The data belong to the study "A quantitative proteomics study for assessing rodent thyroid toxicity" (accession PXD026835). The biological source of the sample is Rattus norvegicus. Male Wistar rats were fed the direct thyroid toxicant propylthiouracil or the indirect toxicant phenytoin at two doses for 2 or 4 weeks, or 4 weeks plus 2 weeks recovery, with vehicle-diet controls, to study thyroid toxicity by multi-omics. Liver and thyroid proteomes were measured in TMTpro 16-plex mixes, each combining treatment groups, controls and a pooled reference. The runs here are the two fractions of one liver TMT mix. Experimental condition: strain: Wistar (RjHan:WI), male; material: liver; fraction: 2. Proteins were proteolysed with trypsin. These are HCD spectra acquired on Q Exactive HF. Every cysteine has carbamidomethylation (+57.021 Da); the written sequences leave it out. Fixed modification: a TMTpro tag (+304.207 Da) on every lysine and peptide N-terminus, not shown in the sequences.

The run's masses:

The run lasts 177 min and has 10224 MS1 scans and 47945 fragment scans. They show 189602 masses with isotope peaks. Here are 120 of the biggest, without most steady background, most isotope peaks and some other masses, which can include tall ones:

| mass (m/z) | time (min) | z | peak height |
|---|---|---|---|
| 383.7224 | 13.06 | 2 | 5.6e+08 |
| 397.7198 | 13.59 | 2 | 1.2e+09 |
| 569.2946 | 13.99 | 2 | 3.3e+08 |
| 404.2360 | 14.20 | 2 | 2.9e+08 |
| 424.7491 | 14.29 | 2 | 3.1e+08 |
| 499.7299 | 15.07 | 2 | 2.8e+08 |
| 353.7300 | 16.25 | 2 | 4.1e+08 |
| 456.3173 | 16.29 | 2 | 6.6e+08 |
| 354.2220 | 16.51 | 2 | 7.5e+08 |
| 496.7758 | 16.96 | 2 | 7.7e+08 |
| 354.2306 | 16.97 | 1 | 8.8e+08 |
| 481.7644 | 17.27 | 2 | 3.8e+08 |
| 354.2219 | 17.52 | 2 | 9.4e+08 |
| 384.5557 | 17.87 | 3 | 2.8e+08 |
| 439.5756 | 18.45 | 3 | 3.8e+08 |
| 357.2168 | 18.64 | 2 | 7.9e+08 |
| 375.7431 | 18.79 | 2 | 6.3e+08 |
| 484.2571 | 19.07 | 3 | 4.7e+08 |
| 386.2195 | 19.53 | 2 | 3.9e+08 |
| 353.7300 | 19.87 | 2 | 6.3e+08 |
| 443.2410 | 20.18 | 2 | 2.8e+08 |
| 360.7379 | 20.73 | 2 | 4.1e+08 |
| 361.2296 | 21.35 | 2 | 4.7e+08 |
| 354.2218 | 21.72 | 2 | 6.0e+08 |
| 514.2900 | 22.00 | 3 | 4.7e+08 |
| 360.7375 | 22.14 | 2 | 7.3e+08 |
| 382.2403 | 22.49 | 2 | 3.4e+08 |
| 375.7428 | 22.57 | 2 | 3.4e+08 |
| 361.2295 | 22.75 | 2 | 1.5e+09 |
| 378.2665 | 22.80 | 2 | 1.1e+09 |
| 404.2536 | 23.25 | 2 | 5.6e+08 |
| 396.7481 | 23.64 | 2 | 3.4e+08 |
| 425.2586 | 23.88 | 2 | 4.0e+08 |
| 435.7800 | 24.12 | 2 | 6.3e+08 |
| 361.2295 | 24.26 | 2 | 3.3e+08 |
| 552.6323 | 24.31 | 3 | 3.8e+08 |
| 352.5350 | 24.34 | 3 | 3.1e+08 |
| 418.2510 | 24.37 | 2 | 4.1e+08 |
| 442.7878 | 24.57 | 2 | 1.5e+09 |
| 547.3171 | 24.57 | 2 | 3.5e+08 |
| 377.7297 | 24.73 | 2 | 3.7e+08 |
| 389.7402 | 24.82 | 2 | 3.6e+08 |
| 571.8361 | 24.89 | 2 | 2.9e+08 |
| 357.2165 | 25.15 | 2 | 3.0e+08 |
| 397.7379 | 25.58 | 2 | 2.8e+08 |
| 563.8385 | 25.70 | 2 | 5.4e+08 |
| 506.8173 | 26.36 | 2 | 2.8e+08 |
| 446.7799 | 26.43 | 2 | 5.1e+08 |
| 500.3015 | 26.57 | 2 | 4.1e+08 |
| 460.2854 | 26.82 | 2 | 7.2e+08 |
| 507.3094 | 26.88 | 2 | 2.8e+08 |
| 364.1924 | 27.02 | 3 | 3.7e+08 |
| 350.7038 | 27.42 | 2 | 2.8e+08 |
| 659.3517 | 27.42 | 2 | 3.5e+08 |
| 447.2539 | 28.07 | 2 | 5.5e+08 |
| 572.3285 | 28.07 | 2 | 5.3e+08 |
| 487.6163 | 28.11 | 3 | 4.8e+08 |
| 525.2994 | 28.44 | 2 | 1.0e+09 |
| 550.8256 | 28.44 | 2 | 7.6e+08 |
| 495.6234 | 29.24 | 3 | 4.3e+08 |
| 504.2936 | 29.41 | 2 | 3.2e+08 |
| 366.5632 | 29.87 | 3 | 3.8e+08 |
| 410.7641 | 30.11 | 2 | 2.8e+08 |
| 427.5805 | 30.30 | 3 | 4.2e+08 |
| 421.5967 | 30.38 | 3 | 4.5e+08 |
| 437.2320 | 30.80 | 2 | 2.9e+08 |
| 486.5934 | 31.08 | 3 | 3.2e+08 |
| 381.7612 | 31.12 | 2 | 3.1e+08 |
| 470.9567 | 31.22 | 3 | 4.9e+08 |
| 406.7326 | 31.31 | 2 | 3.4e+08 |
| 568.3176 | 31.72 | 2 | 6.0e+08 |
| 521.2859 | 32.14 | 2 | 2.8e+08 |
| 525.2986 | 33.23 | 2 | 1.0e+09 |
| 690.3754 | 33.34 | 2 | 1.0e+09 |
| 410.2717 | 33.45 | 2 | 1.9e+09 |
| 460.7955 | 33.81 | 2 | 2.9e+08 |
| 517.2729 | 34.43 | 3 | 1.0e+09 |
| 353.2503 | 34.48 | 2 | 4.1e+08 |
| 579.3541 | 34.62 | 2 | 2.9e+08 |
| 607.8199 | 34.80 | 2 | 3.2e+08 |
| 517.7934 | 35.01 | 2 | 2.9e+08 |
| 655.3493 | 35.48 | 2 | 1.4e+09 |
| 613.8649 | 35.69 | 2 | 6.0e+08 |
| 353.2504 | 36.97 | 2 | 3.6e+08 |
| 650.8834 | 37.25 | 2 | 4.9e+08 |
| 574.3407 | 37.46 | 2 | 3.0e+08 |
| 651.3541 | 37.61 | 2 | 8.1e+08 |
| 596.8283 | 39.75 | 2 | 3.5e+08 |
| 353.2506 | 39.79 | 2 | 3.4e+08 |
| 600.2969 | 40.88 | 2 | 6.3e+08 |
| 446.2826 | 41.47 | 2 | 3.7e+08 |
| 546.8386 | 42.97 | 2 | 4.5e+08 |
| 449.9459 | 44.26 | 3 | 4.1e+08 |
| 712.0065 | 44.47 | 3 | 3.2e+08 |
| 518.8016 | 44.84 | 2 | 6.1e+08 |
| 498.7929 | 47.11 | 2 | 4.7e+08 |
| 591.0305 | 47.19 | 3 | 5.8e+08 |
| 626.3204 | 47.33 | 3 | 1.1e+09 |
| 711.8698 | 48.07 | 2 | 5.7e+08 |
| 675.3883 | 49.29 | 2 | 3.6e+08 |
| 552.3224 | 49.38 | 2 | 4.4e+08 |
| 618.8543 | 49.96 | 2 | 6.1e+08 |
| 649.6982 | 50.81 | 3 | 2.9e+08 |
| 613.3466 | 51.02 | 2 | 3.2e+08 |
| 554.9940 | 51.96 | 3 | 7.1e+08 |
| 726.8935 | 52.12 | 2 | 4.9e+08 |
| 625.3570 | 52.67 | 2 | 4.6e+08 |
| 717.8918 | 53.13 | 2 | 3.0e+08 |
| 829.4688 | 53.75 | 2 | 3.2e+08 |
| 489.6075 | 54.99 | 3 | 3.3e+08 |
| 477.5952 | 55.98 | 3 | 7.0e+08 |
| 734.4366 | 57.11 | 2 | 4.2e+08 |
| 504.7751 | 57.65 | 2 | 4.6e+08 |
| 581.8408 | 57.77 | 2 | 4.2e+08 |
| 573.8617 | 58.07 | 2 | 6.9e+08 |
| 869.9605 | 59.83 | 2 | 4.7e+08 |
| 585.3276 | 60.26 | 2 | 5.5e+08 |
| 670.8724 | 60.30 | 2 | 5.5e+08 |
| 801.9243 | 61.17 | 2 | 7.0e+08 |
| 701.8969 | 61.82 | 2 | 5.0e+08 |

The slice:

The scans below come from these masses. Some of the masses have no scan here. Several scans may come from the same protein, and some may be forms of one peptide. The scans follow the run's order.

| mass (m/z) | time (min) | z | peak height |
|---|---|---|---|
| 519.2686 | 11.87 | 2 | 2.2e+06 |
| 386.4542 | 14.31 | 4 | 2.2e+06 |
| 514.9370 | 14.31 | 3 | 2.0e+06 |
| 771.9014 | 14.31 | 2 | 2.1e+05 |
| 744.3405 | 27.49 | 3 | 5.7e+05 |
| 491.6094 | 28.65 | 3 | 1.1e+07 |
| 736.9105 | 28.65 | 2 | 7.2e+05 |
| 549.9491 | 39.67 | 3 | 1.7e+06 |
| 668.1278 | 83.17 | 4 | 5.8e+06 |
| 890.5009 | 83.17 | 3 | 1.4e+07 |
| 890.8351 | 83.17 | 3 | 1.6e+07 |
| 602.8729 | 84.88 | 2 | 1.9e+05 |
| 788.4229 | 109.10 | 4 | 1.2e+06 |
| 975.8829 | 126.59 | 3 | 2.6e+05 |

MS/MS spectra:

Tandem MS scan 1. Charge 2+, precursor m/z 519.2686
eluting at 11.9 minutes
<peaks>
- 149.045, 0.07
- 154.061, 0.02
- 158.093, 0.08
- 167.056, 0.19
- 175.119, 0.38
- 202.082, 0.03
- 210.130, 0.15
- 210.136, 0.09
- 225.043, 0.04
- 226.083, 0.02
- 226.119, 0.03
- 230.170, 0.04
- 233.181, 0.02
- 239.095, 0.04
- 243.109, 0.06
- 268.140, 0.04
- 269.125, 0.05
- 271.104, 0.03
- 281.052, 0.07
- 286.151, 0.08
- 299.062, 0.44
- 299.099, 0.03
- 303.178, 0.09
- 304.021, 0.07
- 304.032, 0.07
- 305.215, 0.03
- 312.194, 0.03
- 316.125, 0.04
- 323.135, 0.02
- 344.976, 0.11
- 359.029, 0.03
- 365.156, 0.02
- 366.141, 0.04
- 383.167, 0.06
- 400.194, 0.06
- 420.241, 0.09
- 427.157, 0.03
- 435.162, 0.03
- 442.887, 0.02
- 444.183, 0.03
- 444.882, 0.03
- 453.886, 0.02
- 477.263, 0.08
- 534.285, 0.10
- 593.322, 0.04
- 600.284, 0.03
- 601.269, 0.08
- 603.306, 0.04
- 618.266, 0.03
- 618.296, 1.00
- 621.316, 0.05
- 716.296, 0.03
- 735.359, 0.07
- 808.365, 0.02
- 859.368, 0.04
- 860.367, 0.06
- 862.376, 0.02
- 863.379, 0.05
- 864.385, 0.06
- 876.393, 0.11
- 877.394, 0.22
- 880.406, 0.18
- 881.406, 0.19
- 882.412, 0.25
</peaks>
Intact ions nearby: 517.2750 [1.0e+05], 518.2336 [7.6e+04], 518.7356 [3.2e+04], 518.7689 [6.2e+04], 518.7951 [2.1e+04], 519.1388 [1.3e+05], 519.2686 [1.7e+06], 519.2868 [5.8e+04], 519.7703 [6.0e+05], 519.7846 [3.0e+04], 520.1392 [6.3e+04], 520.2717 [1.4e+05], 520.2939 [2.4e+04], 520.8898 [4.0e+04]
Peak annotations: 175.119 [y1]; 303.178 [y2]; 618.296 [y6]; 420.241 [b1]; 477.263 [b2]; 534.285 [b3]; 621.316 [b4]; 735.359 [b5]; 158.093 [y1-NH3]; 286.151 [y2-NH3]; 400.194 [y3-NH3]; 600.284 [y6-H2O]; 601.269 [y6-NH3]; 603.306 [b4-H2O]; 593.322 [a4]; 202.082 [internal GGS]; 316.125 [internal GGSN]; 305.215 [intact tag]
Proposed sequence: DGGSNQR
Match confidence: very high

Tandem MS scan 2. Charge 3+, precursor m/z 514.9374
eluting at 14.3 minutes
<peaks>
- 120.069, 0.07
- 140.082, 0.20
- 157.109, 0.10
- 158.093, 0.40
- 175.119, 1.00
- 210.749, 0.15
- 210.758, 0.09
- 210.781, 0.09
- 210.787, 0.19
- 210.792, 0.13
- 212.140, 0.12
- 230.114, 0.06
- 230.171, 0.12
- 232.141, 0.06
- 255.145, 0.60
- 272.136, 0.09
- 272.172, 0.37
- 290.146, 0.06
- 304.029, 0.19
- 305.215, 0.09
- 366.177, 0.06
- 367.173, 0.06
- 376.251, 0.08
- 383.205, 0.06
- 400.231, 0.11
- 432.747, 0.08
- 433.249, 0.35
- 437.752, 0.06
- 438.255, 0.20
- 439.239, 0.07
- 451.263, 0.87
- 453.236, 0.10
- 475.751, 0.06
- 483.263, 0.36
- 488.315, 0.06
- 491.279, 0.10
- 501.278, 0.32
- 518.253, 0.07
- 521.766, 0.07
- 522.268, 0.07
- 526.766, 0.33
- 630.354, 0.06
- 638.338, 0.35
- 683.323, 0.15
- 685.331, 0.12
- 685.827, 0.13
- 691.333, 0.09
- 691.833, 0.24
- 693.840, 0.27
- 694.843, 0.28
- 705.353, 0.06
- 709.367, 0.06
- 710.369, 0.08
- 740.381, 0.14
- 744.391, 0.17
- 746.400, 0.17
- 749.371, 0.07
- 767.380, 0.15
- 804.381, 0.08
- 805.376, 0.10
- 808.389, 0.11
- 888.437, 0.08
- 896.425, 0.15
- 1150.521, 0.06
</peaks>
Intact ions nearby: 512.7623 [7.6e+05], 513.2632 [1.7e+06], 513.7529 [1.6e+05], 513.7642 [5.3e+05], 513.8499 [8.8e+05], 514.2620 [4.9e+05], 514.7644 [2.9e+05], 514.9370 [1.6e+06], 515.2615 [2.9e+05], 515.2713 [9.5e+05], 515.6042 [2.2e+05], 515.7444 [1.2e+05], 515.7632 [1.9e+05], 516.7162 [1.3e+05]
Peak annotations: 175.119 [y1]; 272.172 [y2]; 400.231 [y3]; 501.278 [y4]; 638.338 [y5]; 767.380 [y6]; 896.425 [y7]; 526.766 [y8++]; 376.251 [b1]; 491.279 [b2]; 453.236 [b5++]; 521.766 [b6++]; 157.109 [y1-H2O]; 158.093 [y1-NH3]; 255.145 [y2-NH3]; 383.205 [y3-NH3]; 483.263 [y4-H2O]; 749.371 [y6-H2O]; 518.253 [y8-NH3++]; 1150.521 [y9-NH3]; 630.354 [b3-NH3]; 888.437 [b5-NH3]; 230.114 [internal TQ]; 272.136 [internal DR]; 367.173 [internal HTQ]; 305.215 [intact tag]; 522.268 [b6++ M+1]
Proposed sequence: ADREEHTQPR
Match confidence: very high

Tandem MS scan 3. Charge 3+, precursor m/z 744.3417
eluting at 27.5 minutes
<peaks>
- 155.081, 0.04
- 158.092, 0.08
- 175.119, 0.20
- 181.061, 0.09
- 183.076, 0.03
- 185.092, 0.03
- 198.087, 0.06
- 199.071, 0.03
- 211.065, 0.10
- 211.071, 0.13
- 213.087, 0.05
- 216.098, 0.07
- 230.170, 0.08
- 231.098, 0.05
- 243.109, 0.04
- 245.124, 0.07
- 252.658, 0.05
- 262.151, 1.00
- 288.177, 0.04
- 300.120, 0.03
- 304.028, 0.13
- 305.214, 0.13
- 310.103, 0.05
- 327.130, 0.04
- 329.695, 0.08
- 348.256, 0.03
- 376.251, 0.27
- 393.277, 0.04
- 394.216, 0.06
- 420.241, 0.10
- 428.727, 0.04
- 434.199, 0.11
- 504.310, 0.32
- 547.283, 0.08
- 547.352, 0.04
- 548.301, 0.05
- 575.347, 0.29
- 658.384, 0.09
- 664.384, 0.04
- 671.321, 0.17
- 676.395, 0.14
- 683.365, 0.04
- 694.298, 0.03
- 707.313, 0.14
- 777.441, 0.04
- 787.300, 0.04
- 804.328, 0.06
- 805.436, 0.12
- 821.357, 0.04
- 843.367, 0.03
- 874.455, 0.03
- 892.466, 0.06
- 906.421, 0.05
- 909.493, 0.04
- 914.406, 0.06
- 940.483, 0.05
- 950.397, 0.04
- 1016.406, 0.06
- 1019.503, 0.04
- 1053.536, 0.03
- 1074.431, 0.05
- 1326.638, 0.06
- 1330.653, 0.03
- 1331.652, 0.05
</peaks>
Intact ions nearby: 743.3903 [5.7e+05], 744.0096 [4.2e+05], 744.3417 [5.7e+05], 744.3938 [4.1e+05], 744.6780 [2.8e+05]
Peak annotations: 175.119 [y1]; 262.151 [y2]; 434.199 [y4]; 547.283 [y5]; 707.313 [y6]; 821.357 [y7]; 950.397 [y8]; 376.251 [b1]; 504.310 [b2]; 575.347 [b3]; 676.395 [b4]; 805.436 [b5]; 892.466 [b6]; 158.092 [y1-NH3]; 245.124 [y2-NH3]; 804.328 [y7-NH3]; 658.384 [b4-H2O]; 874.455 [b6-H2O]; 348.256 [a1]; 547.352 [a3]; 777.441 [a5]; 198.087 [internal SQ-H2O]; 213.087 [internal TE-H2O]; 216.098 [internal SQ]; 231.098 [internal TE]; 243.109 [internal QN]; 305.214 [intact tag]
Proposed sequence: AQATESQNM[+15.9949]ENCLGDSR
Match confidence: high

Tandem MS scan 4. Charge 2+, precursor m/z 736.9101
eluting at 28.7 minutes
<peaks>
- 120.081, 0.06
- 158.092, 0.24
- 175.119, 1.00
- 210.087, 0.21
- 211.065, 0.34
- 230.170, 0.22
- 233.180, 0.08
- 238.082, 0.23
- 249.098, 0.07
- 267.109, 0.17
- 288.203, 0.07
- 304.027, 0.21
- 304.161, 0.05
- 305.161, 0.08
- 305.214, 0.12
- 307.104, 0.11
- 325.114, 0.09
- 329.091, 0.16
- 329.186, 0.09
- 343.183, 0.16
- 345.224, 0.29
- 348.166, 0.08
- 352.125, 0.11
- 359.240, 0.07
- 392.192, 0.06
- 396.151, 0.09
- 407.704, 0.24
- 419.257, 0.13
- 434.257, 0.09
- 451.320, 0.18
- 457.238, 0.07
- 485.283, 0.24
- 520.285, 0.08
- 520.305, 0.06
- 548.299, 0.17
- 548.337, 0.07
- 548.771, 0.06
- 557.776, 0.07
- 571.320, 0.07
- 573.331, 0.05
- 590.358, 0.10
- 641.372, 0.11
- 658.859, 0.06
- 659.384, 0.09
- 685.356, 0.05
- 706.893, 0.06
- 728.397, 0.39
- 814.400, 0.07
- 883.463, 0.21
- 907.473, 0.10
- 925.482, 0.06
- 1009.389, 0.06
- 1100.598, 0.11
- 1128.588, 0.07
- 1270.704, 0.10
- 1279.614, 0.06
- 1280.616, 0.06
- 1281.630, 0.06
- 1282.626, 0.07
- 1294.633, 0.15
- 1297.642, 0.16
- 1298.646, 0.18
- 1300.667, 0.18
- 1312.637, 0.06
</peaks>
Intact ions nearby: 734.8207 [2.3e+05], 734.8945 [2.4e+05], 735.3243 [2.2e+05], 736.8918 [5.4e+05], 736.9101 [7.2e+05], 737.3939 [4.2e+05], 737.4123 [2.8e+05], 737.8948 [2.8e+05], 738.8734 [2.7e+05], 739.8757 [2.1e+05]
Peak annotations: 175.119 [y1]; 288.203 [y2]; 345.224 [y3]; 571.320 [y5]; 883.463 [y8]; 520.285 [y9++]; 434.257 [b1]; 590.358 [b2]; 1128.588 [b7]; 158.092 [y1-NH3]; 457.238 [y4-NH3]; 573.331 [b2-NH3]; 1100.598 [a7]; 728.397 [parent-NH3++]; 305.214 [intact tag]
Proposed sequence: ERPSQPEGLR
Match confidence: very high

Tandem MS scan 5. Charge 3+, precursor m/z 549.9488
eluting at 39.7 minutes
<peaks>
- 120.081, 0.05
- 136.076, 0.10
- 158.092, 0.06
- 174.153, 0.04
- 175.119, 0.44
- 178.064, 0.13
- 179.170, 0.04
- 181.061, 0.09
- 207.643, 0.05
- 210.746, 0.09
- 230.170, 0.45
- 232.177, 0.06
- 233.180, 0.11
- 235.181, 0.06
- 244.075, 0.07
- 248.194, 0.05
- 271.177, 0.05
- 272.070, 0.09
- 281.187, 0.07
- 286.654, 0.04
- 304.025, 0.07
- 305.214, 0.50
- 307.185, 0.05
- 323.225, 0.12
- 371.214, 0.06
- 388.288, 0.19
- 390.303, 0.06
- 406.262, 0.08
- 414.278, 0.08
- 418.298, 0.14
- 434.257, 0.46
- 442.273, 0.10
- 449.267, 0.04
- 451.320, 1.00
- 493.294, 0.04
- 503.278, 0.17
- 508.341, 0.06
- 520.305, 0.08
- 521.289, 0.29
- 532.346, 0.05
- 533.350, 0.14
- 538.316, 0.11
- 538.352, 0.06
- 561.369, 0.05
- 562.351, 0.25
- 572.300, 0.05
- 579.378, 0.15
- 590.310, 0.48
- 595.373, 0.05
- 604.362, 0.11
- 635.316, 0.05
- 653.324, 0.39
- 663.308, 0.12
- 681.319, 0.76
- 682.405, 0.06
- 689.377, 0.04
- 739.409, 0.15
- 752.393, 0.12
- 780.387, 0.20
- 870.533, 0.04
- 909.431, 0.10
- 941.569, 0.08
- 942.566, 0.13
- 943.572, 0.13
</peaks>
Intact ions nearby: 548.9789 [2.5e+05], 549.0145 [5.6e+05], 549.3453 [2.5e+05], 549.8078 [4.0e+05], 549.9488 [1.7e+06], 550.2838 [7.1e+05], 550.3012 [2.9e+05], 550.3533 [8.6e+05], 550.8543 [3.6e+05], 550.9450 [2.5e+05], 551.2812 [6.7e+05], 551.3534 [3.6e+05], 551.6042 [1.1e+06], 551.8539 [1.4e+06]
Peak annotations: 451.320 [y1]; 579.378 [y2]; 739.409 [y3]; 434.257 [b1]; 521.289 [b2]; 681.319 [b3]; 780.387 [b4]; 909.431 [b5]; 561.369 [y2-H2O]; 562.351 [y2-NH3]; 503.278 [b2-H2O]; 663.308 [b3-H2O]; 406.262 [a1]; 493.294 [a2]; 653.324 [a3]; 752.393 [a4]; 305.214 [intact tag]
Proposed sequence: ESCVECQK
Match confidence: very high

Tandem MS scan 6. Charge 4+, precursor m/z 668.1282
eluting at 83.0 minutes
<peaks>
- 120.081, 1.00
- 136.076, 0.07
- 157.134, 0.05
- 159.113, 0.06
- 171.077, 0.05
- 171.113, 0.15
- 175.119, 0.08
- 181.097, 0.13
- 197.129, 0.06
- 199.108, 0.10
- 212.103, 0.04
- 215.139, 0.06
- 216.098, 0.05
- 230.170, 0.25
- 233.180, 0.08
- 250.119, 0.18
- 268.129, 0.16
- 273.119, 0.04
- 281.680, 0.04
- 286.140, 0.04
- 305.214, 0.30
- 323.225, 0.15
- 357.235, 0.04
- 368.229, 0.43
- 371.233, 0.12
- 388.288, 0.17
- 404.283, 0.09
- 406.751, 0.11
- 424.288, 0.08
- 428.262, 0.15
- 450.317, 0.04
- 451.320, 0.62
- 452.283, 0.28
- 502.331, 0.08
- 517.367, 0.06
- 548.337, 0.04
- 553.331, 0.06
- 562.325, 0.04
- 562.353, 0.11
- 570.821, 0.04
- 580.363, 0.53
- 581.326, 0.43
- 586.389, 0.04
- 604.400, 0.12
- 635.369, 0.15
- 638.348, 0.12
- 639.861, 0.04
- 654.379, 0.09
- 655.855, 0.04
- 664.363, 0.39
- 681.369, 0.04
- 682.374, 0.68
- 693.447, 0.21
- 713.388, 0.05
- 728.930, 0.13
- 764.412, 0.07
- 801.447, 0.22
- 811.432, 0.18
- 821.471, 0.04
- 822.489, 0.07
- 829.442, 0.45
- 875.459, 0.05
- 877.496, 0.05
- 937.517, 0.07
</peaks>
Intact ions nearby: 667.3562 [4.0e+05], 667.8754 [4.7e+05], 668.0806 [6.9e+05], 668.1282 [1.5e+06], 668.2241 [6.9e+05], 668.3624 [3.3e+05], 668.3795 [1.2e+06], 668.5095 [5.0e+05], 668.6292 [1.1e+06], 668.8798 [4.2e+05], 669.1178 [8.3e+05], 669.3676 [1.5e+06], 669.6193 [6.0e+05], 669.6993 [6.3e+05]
Peak annotations: 451.320 [y1]; 580.363 [y2]; 693.447 [y3]; 822.489 [y4]; 937.517 [y5]; 728.930 [y7++]; 452.283 [b1]; 581.326 [b2]; 682.374 [b3]; 829.442 [b4]; 562.353 [y2-H2O]; 281.680 [y2-H2O++]; 664.363 [b3-H2O]; 811.432 [b4-H2O]; 424.288 [a1]; 553.331 [a2]; 654.379 [a3]; 801.447 [a4]; 171.113 [internal PT-CO]; 181.097 [internal PT-H2O]; 199.108 [internal PT]; 268.129 [internal PTS-H2O]; 286.140 [internal PTS]; 548.337 [internal KD]; 635.369 [internal SKD]; 764.412 [internal SKDE]; 120.081 [F immonium]; 305.214 [intact tag]
Proposed sequence: FETFPTSVSKDELEK
Match confidence: very high

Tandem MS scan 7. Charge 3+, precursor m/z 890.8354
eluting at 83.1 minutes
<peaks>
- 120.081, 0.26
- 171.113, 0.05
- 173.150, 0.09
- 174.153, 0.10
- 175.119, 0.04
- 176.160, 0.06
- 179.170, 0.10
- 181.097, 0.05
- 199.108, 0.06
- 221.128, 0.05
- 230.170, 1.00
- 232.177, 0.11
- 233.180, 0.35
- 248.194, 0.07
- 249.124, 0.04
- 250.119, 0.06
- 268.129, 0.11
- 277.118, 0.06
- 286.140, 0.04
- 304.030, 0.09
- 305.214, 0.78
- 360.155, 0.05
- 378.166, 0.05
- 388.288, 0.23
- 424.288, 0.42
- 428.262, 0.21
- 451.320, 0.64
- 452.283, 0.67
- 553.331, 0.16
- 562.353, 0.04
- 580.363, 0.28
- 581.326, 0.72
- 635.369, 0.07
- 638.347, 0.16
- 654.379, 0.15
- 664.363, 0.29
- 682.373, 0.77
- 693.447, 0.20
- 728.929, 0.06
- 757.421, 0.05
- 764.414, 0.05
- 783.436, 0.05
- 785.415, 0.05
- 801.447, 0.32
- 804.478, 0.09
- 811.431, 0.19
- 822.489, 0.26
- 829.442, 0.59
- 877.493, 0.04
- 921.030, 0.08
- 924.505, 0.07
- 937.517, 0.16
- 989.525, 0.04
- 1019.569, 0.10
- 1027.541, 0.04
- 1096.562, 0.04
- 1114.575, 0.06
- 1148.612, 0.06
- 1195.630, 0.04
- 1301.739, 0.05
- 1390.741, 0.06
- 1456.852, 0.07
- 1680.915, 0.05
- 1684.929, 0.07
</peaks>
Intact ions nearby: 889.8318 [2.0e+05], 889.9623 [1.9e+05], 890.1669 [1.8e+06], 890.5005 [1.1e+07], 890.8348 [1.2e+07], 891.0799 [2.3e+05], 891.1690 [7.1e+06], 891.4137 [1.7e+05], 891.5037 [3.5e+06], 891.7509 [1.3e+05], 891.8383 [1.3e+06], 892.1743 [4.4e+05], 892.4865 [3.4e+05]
Peak annotations: 451.320 [y1]; 580.363 [y2]; 693.447 [y3]; 822.489 [y4]; 937.517 [y5]; 1456.852 [y7]; 728.929 [y7++]; 921.030 [y11++]; 452.283 [b1]; 581.326 [b2]; 682.373 [b3]; 829.442 [b4]; 1027.541 [b6]; 1114.575 [b7]; 924.505 [b11++]; 562.353 [y2-H2O]; 804.478 [y4-H2O]; 664.363 [b3-H2O]; 811.431 [b4-H2O]; 1096.562 [b7-H2O]; 1195.630 [b8-H2O]; 424.288 [a1]; 553.331 [a2]; 654.379 [a3]; 801.447 [a4]; 171.113 [internal PT-CO]; 181.097 [internal PT-H2O]; 199.108 [internal PT]; 221.128 [internal TF-CO]; 249.124 [internal TF]; 268.129 [internal PTS-H2O]; 286.140 [internal PTS]; 360.155 [internal ETF-H2O]; 378.166 [internal ETF]; 635.369 [internal SKD]; 764.414 [internal SKDE]; 120.081 [F immonium]; 305.214 [intact tag]
Proposed sequence: FETFPTSVSKDELEK isolated at M+1
Match confidence: very high

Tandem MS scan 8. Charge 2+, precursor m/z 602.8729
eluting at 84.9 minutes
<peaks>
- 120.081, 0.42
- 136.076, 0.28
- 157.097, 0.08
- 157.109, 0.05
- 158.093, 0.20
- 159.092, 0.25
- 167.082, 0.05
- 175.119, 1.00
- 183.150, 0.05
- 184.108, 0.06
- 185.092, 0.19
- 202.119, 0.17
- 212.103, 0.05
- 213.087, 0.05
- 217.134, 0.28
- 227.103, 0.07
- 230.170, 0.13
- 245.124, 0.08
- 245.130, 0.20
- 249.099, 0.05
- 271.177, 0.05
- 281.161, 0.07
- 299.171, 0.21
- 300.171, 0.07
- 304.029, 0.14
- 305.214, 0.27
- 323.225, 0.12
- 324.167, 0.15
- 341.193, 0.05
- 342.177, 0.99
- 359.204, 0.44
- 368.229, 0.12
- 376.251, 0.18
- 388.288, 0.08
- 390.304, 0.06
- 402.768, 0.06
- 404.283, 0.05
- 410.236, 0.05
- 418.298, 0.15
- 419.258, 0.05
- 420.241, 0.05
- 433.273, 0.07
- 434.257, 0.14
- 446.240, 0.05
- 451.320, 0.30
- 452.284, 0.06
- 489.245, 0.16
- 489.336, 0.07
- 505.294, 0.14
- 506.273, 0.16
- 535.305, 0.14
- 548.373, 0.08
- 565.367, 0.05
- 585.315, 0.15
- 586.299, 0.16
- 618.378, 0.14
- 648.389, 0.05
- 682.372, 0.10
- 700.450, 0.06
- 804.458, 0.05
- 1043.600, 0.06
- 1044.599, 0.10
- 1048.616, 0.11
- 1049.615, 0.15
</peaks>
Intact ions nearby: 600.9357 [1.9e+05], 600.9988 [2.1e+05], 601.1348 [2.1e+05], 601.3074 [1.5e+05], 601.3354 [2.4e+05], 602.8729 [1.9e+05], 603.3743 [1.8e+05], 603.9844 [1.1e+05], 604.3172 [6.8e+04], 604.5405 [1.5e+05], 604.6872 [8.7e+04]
Peak annotations: 175.119 [y1]; 700.450 [y5]; 376.251 [b1]; 505.294 [b2]; 618.378 [b3]; 804.458 [b4]; 157.109 [y1-H2O]; 158.093 [y1-NH3]; 271.177 [y2-NH3]; 159.092 [W immonium]; 305.214 [intact tag]
Proposed sequence: AEIWLIR
Match confidence: high

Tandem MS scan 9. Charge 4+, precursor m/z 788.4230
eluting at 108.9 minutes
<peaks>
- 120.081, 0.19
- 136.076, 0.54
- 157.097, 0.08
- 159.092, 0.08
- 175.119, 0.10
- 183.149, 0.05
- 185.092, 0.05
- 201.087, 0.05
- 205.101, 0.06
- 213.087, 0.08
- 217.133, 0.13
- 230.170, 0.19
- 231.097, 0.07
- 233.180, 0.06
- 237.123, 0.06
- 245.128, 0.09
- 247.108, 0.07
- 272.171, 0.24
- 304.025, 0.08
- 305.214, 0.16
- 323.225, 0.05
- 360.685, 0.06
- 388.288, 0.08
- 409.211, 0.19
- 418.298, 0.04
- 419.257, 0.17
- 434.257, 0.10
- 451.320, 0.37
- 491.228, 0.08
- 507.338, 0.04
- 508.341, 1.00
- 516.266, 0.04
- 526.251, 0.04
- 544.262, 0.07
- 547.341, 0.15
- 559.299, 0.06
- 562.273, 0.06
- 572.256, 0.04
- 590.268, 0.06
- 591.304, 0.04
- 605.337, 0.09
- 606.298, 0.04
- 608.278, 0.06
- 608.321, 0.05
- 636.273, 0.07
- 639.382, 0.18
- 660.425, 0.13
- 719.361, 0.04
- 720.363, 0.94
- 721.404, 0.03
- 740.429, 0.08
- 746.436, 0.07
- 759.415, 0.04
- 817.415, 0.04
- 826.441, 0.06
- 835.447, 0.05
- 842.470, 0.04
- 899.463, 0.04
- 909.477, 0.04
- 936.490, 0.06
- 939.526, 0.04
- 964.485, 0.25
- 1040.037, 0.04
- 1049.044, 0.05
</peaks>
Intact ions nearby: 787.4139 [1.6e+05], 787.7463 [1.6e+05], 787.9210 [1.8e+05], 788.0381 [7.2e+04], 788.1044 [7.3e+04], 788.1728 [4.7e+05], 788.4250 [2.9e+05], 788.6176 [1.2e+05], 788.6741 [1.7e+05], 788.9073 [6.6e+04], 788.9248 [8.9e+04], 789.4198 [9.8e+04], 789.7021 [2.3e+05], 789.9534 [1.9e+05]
Peak annotations: 451.320 [y1]; 508.341 [y2]; 639.382 [y3]; 740.429 [y4]; 419.257 [b1]; 605.337 [b2]; 720.363 [b3]; 817.415 [b4]; 964.485 [b5]; 1040.037 [b15-NH3++]; 936.490 [a5]; 185.092 [internal DP-CO]; 201.087 [internal AE]; 213.087 [internal DP]; 217.133 [internal PF-CO]; 231.097 [internal TE]; 245.128 [internal PF]; 120.081 [F immonium]; 136.076 [Y immonium]; 159.092 [W immonium]; 305.214 [intact tag]
Proposed sequence: NWDPFYTEILGRPTTLAETMGK isolated at M+2
Match confidence: high

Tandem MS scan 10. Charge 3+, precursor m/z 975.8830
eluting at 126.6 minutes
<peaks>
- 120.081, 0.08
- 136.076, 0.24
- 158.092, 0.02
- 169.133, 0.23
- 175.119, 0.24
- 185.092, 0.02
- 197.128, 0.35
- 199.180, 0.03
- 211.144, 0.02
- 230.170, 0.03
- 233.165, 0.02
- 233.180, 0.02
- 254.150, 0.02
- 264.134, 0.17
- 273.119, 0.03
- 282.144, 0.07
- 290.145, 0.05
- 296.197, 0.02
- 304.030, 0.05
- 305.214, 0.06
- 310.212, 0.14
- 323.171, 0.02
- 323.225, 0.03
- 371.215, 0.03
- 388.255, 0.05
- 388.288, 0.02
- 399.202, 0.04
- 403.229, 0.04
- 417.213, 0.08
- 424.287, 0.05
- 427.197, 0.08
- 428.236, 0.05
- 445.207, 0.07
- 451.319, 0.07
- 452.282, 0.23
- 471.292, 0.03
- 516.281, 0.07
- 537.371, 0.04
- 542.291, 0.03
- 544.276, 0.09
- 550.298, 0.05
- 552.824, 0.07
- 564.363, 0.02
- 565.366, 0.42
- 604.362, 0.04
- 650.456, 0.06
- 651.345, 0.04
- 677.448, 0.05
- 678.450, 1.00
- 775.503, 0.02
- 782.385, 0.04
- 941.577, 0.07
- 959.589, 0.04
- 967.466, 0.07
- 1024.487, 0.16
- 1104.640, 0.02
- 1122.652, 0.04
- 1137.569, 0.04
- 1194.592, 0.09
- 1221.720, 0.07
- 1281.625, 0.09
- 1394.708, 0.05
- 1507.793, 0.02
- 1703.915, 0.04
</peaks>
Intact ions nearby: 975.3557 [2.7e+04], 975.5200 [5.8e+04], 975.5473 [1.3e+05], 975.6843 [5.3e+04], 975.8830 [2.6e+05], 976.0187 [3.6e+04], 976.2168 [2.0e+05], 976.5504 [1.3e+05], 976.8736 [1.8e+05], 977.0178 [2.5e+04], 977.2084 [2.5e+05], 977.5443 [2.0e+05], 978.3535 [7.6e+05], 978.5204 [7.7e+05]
Peak annotations: 175.119 [y1]; 290.145 [y2]; 403.229 [y3]; 550.298 [y4]; 651.345 [y5]; 782.385 [y6]; 967.466 [y8]; 1024.487 [y9]; 1137.569 [y10]; 1194.592 [y11]; 1281.625 [y12]; 1394.708 [y13]; 1507.793 [y14]; 1703.915 [y16]; 452.282 [b1]; 565.366 [b2]; 678.450 [b3]; 775.503 [b4]; 959.589 [b6]; 1122.652 [b7]; 1221.720 [b8]; 158.092 [y1-NH3]; 273.119 [y2-NH3]; 941.577 [b6-H2O]; 1104.640 [b7-H2O]; 424.287 [a1]; 537.371 [a2]; 650.456 [a3]; 169.133 [internal VP-CO]; 185.092 [internal PS]; 197.128 [internal VP]; 211.144 [internal LP]; 264.134 [internal PPS-H2O]; 282.144 [internal PPS]; 296.197 [internal VPV]; 310.212 [internal PVI]; 445.207 [internal PPSY]; 544.276 [internal PPSYV]; 120.081 [F immonium]; 136.076 [Y immonium]; 305.214 [intact tag]
Proposed sequence: FILPPSYVPVILSGLGGQMTFIDR isolated at M+1
Match confidence: very high

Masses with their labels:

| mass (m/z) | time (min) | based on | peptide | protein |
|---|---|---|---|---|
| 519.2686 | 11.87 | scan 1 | DGGSNQR | Eif4g1 |
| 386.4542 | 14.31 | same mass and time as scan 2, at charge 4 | ADREEHTQPR | Lima1 |
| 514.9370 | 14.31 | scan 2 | ADREEHTQPR | Lima1 |
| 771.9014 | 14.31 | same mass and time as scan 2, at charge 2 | ADREEHTQPR | Lima1 |
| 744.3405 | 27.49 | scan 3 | AQATESQNM[+15.9949]ENCLGDSR | Lima1 |
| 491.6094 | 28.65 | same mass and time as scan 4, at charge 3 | ERPSQPEGLR | Eif4g1 |
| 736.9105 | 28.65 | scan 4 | ERPSQPEGLR | Eif4g1 |
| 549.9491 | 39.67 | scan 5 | ESCVECQK | Lima1 |
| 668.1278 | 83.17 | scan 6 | FETFPTSVSKDELEK | Ugt2b37 |
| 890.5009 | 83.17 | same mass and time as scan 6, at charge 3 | FETFPTSVSKDELEK | Ugt2b37 |
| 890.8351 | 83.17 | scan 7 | FETFPTSVSKDELEK isolated at M+1 | Ugt2b37 |
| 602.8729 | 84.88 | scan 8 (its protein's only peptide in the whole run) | AEIWLIR | Ugt2a3 (rests on one peptide) |
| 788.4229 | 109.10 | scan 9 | NWDPFYTEILGRPTTLAETMGK isolated at M+2 | Ugt2b37 |
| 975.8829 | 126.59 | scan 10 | FILPPSYVPVILSGLGGQMTFIDR isolated at M+1 | Ugt2b37 |

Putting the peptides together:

- Scans 1 and 4: 2 peptides of Eukaryotic translation initiation factor 4 gamma 1 (Eif4g1, D3ZU13). These scans cover residues 1197-1206 and 1452-1458 of its 1599 residues.
- Scans 2, 3 and 5: 3 peptides of LIM domain and actin-binding protein 1 (Lima1, F1LR10). These scans cover residues 118-127, 153-169 and 386-393 of its 755 residues.
- Scans 6, 7, 9 and 10: 3 peptides of UDP-glucuronosyltransferase 2B37 (Ugt2b37, P19488). These scans cover residues 74-88, 188-211 and 232-253 of its 530 residues.